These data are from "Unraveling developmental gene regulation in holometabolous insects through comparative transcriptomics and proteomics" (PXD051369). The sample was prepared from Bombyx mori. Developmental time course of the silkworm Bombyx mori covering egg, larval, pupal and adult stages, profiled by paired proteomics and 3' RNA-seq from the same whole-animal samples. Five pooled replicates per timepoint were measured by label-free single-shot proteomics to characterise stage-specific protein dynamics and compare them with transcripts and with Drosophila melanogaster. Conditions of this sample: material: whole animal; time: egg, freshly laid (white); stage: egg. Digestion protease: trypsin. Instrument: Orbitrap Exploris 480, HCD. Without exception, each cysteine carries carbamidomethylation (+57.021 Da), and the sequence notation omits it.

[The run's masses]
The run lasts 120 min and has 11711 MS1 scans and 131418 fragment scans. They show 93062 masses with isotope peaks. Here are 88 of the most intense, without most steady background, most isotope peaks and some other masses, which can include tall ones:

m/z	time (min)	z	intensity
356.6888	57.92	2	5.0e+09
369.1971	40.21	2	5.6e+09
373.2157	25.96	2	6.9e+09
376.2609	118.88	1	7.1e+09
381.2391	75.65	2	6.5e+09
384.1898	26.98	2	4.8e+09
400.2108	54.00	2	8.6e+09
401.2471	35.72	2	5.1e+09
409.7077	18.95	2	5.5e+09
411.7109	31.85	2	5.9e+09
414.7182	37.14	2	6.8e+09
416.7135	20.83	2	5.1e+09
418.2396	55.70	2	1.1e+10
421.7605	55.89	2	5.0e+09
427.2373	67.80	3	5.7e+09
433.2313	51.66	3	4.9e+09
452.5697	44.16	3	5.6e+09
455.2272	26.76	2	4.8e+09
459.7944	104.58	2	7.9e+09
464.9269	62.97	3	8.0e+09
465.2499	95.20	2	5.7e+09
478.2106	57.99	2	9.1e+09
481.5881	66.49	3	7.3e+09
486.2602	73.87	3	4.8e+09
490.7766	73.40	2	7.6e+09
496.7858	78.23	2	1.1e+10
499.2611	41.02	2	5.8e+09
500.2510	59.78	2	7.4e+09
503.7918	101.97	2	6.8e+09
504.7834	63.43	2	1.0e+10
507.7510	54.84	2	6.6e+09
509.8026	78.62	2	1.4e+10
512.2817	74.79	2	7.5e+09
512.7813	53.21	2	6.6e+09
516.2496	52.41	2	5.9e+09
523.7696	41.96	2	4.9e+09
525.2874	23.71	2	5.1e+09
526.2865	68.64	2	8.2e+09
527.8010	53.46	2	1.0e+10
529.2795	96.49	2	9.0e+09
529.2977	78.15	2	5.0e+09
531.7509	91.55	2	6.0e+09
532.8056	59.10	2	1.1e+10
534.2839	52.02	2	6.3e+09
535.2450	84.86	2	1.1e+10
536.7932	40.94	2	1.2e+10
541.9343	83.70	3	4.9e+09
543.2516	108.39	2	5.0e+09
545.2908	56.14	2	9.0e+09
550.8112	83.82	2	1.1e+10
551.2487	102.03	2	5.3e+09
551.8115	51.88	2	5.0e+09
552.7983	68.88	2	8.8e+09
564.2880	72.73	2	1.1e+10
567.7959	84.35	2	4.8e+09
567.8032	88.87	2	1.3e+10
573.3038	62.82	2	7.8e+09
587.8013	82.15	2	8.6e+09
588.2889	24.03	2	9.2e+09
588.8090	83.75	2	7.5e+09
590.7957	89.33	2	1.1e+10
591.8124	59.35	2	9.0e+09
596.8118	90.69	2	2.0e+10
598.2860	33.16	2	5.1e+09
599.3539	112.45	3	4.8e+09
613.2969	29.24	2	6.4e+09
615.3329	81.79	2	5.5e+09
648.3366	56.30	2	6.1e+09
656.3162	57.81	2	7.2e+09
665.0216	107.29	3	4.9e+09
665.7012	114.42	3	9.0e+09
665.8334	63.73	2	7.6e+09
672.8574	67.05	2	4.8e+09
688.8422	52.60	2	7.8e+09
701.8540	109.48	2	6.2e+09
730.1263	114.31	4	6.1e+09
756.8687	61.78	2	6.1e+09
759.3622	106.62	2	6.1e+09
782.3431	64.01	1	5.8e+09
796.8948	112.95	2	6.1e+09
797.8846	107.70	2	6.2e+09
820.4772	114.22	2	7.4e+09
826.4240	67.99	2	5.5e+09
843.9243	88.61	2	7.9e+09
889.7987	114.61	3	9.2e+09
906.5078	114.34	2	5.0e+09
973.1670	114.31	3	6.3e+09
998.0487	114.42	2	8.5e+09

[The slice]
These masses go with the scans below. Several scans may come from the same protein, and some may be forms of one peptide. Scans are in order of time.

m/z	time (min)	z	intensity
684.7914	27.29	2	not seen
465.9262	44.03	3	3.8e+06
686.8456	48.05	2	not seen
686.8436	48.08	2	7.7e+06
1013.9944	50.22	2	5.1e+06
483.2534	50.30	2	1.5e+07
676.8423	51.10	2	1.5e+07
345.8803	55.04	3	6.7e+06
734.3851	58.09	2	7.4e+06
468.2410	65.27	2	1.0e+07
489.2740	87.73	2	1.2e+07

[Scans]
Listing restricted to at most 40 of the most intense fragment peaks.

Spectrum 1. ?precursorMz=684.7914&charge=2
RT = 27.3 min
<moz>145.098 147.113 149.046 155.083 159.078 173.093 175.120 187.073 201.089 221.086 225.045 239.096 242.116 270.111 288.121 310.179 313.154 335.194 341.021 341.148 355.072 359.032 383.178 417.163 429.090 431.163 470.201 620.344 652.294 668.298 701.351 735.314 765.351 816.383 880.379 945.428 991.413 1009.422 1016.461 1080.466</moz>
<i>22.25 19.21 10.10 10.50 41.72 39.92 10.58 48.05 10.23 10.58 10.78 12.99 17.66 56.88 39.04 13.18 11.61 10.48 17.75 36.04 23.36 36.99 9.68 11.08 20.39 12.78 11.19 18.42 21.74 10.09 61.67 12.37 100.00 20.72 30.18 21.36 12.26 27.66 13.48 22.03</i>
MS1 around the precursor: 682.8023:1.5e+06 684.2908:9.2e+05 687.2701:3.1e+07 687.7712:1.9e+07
Fragment ions: [(147.113, "y1 +K"), (335.194, "y3 +ST"), (668.298, "y6 +AM(+15.99)D"), (765.351, "y7 +P"), (383.178, "y7++"), (880.379, "y8 +D"), (1009.422, "y9 +E"), (1080.466, "y10 +A"), (187.073, "b2 +DA"), (288.121, "b3 +T"), (701.351, "y7-CH4SO"), (816.383, "y8-CH4SO"), (945.428, "y9-CH4SO"), (991.413, "y9-H2O"), (1016.461, "y10-CH4SO"), (270.111, "b3-H2O"), (341.148, "b4-H2O"), (159.078, "a2"), (652.294, "prec-CH4SO++"), (145.098, "int AT-CO"), (155.083, "int AT-H2O"), (173.093, "int AT"), (201.089, "int AE"), (417.163, "int TAED"), (431.163, "int DPAM(+15.99)")]
Possible peptides:
* DATAEDPAM(+15.99)DSTK picked at isotope +1	95%

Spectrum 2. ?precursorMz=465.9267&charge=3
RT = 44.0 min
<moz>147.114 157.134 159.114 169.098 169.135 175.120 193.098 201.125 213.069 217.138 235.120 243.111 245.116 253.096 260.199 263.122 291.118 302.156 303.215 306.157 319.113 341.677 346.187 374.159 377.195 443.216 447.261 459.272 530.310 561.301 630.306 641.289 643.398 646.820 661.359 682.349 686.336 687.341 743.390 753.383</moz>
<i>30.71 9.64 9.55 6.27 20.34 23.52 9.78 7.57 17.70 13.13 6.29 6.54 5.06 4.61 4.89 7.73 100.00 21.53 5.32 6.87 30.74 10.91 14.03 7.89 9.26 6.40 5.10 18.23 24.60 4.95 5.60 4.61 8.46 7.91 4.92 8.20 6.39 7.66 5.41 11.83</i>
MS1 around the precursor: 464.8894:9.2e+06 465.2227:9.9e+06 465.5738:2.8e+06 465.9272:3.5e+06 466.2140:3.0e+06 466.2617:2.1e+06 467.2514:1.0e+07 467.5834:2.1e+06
Fragment ions: [(175.120, "y1 +R"), (346.187, "y3 +GN"), (459.272, "y4 +L"), (530.310, "y5 +A"), (643.398, "y6 +L"), (235.120, "b2 +PH"), (443.216, "b4 +HA"), (306.157, "b6++ +PA"), (682.349, "b7 +A"), (341.677, "b7++"), (753.383, "b8 +A"), (377.195, "b8++")]
Possible peptides:
* PHHAPAAALALGNR	99%

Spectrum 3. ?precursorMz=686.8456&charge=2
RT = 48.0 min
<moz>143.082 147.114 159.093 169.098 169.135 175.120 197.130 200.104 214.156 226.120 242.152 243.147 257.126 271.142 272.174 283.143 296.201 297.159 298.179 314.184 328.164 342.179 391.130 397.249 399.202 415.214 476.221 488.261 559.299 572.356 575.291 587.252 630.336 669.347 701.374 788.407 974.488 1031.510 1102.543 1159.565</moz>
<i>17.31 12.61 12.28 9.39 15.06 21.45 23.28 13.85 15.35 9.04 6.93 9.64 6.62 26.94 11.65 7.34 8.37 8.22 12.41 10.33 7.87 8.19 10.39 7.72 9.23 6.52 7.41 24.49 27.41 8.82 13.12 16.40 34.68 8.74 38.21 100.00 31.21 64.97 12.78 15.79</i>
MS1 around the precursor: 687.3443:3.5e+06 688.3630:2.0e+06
Fragment ions: [(175.120, "y1 +R"), (488.261, "y6"), (559.299, "y7 +A"), (630.336, "y8 +A"), (701.374, "y9 +A"), (788.407, "y10 +S"), (974.488, "y11 +W"), (1031.510, "y12 +G"), (1102.543, "y13 +A"), (1159.565, "y14 +G"), (143.082, "b2 +AA"), (271.142, "b4 +AG"), (342.179, "b5 +A"), (399.202, "b6 +G"), (243.147, "a4"), (314.184, "a5"), (200.104, "int AAG"), (257.126, "int AGAG"), (159.093, "W immonium")]
Possible peptides:
* AAAGAGWSAAAGGGAAR	99%

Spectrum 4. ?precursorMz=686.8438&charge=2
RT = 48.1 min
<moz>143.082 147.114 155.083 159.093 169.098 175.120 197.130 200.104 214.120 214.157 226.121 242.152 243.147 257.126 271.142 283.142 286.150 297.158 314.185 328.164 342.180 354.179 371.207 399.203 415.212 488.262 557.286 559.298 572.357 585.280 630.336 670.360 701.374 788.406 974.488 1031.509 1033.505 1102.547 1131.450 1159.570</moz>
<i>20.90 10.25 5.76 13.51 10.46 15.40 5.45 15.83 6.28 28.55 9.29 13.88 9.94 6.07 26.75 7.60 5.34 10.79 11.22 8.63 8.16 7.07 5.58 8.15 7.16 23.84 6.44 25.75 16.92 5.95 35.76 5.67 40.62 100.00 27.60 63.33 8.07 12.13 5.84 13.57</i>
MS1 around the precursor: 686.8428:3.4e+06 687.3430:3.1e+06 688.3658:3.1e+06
The same precursor as scan 3 and at about the same time. Recurring here: scan 3's y7, y8, y9, y10, y11, y12, y13 and y14.
Fragment ions: [(175.120, "y1 +R"), (488.262, "y6"), (559.298, "y7 +A"), (630.336, "y8 +A"), (701.374, "y9 +A"), (788.406, "y10 +S"), (974.488, "y11 +W"), (1031.509, "y12 +G"), (1102.547, "y13 +A"), (1159.570, "y14 +G"), (143.082, "b2 +AA"), (214.120, "b3 +A"), (271.142, "b4 +G"), (342.180, "b5 +A"), (399.203, "b6 +G"), (585.280, "b7 +W"), (243.147, "a4"), (314.185, "a5"), (371.207, "a6"), (557.286, "a7"), (200.104, "int AAG"), (257.126, "int AGAG"), (159.093, "W immonium")]
Possible peptides:
* AAAGAGWSAAAGGGAAR	99%

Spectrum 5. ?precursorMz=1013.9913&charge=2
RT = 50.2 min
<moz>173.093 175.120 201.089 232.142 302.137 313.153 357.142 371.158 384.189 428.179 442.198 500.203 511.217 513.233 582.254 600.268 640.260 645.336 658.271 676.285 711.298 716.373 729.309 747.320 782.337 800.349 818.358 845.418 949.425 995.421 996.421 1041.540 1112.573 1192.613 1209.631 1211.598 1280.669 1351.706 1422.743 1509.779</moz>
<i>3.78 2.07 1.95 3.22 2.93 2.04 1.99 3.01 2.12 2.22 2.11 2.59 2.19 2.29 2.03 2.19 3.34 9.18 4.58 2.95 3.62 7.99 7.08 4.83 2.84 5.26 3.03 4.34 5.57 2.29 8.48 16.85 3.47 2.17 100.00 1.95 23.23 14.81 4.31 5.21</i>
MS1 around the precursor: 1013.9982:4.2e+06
Fragment ions: [(175.120, "y1 +R"), (645.336, "y6"), (716.373, "y7 +A"), (845.418, "y8 +E"), (1041.540, "y10 +PV"), (1112.573, "y11 +A"), (1209.631, "y12 +P"), (1280.669, "y13 +A"), (1351.706, "y14 +A"), (1422.743, "y15 +A"), (1509.779, "y16 +S"), (173.093, "b2 +TA"), (302.137, "b3 +E"), (676.285, "b7"), (747.320, "b8 +A"), (818.358, "b9 +A"), (1192.613, "y12-NH3"), (371.158, "b4-H2O"), (500.203, "b5-H2O"), (658.271, "b7-H2O"), (729.309, "b8-H2O"), (800.349, "b9-H2O"), (201.089, "int AE"), (313.153, "int PQS"), (384.189, "int APQS")]
Possible peptides:
* TAESESAAAPAPVEAPQSSAR	99%

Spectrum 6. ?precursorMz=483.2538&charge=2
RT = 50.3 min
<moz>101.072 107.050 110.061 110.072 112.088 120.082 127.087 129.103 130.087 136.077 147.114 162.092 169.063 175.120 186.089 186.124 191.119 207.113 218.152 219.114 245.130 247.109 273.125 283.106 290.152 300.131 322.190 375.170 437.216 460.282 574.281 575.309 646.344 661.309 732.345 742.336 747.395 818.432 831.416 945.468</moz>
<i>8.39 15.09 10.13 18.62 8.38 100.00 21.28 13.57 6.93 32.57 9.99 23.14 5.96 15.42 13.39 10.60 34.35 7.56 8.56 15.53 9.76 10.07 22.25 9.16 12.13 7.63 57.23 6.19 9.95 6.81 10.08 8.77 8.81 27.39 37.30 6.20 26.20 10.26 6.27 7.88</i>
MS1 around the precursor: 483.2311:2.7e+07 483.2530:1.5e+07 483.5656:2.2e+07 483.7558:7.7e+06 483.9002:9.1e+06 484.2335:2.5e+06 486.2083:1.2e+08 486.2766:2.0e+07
Fragment ions: [(147.114, "y1 +K"), (218.152, "y2 +A"), (460.282, "y4 +EL"), (575.309, "y5 +D"), (646.344, "y6 +A"), (747.395, "y7 +T"), (818.432, "y8 +A"), (219.114, "b2 +FA"), (129.103, "y1-H2O"), (130.087, "y1-NH3"), (191.119, "a2"), (120.082, "F immonium")]
Possible peptides:
* FATADELAK	99%

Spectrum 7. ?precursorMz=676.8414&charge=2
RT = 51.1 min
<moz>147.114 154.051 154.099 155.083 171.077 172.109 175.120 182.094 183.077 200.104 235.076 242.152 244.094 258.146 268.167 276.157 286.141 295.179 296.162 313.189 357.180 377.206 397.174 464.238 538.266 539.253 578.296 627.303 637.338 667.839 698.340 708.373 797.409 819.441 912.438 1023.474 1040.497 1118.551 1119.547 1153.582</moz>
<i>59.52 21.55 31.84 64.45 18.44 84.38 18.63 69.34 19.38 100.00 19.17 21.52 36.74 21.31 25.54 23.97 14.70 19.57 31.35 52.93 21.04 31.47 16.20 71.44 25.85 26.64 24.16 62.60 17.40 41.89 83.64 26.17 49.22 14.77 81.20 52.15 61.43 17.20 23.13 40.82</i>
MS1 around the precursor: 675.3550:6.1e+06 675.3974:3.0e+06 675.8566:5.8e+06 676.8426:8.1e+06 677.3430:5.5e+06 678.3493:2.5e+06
Fragment ions: [(147.114, "y1 +K"), (276.157, "y2 +E"), (377.206, "y3 +T"), (464.238, "y4 +S"), (627.303, "y5 +Y"), (698.340, "y6 +A"), (797.409, "y7 +V"), (912.438, "y8 +D"), (1040.497, "y9 +Q"), (1153.582, "y10 +I"), (200.104, "b2 +QA"), (313.189, "b3 +I"), (258.146, "y2-H2O"), (1023.474, "y9-NH3"), (182.094, "b2-H2O"), (183.077, "b2-NH3"), (295.179, "b3-H2O"), (296.162, "b3-NH3"), (538.266, "b5-H2O"), (539.253, "b5-NH3"), (637.338, "b6-H2O"), (708.373, "b7-H2O"), (172.109, "a2"), (667.839, "prec-H2O++"), (242.152, "int IQ"), (244.094, "int QD"), (286.141, "int DVA"), (357.180, "int IQD")]
Possible peptides:
* QAIQDVAYSTEK	99%

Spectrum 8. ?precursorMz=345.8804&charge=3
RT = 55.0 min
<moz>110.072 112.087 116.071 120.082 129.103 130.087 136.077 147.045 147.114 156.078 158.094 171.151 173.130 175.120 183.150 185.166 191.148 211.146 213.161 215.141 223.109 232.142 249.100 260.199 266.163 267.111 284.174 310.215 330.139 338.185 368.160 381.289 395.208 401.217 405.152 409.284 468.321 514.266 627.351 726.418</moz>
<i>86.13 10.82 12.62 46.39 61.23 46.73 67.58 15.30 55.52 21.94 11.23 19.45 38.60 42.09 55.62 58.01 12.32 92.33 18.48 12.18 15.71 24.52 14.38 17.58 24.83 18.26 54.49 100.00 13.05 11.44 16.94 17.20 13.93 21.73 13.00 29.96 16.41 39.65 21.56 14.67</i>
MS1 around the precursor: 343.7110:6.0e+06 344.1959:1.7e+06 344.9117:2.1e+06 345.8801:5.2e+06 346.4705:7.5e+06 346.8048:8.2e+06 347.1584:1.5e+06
Fragment ions: [(147.114, "y1 +K"), (284.174, "y2 +H"), (514.266, "y4 +TE"), (627.351, "y5 +L"), (726.418, "y6 +V"), (211.146, "b2 +PL"), (310.215, "b3 +V"), (409.284, "b4 +V"), (129.103, "y1-H2O"), (130.087, "y1-NH3"), (266.163, "y2-H2O"), (395.208, "y3-H2O"), (183.150, "a2"), (381.289, "a4"), (185.166, "int LV-CO"), (213.161, "int LV"), (215.141, "int LT"), (249.100, "int EH-H2O"), (267.111, "int EH"), (368.160, "int TEH"), (110.072, "H immonium")]
Possible peptides:
* PLVVLTEHK	99%

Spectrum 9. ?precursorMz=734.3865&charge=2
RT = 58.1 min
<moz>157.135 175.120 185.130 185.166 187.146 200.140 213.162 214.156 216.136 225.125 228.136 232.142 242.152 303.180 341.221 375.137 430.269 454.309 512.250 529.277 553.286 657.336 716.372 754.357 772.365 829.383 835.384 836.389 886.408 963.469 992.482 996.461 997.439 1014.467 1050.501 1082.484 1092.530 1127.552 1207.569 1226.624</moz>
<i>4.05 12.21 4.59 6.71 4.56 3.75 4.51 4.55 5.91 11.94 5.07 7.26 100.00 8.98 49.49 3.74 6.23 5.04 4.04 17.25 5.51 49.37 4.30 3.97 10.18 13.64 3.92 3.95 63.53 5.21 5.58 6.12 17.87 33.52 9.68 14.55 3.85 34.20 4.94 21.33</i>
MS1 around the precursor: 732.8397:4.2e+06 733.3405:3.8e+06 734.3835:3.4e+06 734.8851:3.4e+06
Fragment ions: [(175.120, "y1 +R"), (232.142, "y2 +G"), (303.180, "y3 +A"), (529.277, "y5 +PE"), (657.336, "y7 +GA"), (772.365, "y8 +N(+0.98)"), (829.383, "y9 +G"), (886.408, "y10 +G"), (1014.467, "y11 +Q"), (1127.552, "y12 +L"), (1226.624, "y13 +V"), (242.152, "b2 +IQ"), (341.221, "b3 +V"), (454.309, "b4 +L"), (512.250, "y5-NH3"), (754.357, "y8-H2O"), (996.461, "y11-H2O"), (997.439, "y11-NH3"), (225.125, "b2-NH3"), (214.156, "a2"), (185.166, "int VL-CO"), (200.140, "int QV-CO"), (213.162, "int VL"), (228.136, "int QV")]
Possible peptides:
* IQVLQGGN(+0.98)GAPEAGR	99%

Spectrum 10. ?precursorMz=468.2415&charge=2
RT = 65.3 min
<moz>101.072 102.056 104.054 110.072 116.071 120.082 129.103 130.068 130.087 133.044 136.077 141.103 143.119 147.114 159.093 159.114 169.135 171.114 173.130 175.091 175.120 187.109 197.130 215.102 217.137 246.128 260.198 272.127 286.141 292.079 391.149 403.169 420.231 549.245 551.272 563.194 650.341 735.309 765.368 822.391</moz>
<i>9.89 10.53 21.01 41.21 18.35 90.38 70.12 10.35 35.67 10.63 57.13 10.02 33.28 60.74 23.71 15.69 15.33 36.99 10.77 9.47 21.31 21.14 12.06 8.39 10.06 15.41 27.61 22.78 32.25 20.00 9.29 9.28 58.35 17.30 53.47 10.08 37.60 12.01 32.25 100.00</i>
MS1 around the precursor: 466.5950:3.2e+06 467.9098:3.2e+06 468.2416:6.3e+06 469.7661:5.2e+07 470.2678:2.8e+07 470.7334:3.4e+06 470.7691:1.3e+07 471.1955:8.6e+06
Fragment ions: [(147.114, "y1 +K"), (260.198, "y2 +L"), (420.231, "y3 +C"), (551.272, "y4 +M"), (650.341, "y5 +V"), (765.368, "y6 +D"), (822.391, "y7 +G"), (171.114, "b2 +LG"), (286.141, "b3 +D"), (129.103, "y1-H2O"), (130.087, "y1-NH3"), (143.119, "a2"), (187.109, "int DV-CO"), (215.102, "int DV"), (272.127, "int GDV"), (292.079, "int MC"), (391.149, "int VMC"), (403.169, "int GDVM"), (104.054, "M immonium"), (133.044, "C(cam) immonium")]
Possible peptides:
* LGDVMCLK	99%

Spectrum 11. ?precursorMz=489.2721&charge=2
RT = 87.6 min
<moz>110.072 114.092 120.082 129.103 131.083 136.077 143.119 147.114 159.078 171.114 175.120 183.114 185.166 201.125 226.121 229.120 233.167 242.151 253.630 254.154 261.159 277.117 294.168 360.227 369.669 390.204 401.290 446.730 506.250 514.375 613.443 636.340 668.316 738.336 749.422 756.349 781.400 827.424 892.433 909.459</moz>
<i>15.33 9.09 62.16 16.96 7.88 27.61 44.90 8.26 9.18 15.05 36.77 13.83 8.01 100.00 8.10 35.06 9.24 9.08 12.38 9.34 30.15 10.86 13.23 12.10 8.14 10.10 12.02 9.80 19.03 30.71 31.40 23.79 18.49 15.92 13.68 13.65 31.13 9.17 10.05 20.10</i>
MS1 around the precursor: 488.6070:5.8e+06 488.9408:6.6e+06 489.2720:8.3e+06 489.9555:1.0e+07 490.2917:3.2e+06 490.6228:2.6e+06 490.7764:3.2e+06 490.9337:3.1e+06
Fragment ions: [(147.114, "y1 +K"), (261.159, "y2 +N"), (360.227, "y3 +V"), (636.340, "y5 +FE"), (749.422, "y6 +L"), (229.120, "b2 +DL"), (129.103, "y1-H2O"), (201.125, "a2"), (390.204, "int LFE"), (120.082, "F immonium")]
Possible peptides:
* DLLFEVNK	85%
* other	15%
Probable co-eluting peptide: RHPDYSVVLLLR (3+), giving y1 175.120, b2 294.168, y3 401.290, b4 506.250, y4 514.375, y5 613.443, b6 756.349

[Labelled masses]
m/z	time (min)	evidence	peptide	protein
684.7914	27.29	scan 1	DATAEDPAM(+15.99)DSTK picked at isotope +1	Protein CDV3 homolog (A0A8R2QX23)
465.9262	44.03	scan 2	PHHAPAAALALGNR	Protein CDV3 homolog (A0A8R2QX23)
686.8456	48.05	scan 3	AAAGAGWSAAAGGGAAR	Protein CDV3 homolog (A0A8R2QX23)
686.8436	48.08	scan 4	AAAGAGWSAAAGGGAAR	Protein CDV3 homolog (A0A8R2QX23)
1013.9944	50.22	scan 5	TAESESAAAPAPVEAPQSSAR	Protein CDV3 homolog (A0A8R2QX23)
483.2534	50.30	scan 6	FATADELAK	Protein CDV3 homolog (A0A8R2QX23)
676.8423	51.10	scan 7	QAIQDVAYSTEK	Guanine nucleotide-binding protein subunit beta-like protein 1 (A0A8R1WGK0)
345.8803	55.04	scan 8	PLVVLTEHK	Guanine nucleotide-binding protein subunit beta-like protein 1 (A0A8R1WGK0)
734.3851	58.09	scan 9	IQVLQGGN(+0.98)GAPEAGR	Protein CDV3 homolog (A0A8R2QX23)
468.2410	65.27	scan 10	LGDVMCLK	Guanine nucleotide-binding protein subunit beta-like protein 1 (A0A8R1WGK0)
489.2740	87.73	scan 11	DLLFEVNK	Ku domain-containing protein (A0A8R2AGD4)

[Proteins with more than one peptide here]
- Scans 1, 2, 3, 4, 5, 6 and 9: 6 peptides of Protein CDV3 homolog (A0A8R2QX23). These scans cover residues 22-30, 79-106, 118-138 and 187-217 of its 225 residues.
- Scans 7, 8 and 10: 3 peptides of Guanine nucleotide-binding protein subunit beta-like protein 1 (101741482, A0A8R1WGK0). These scans cover residues 150-157 and 274-294 of its 322 residues.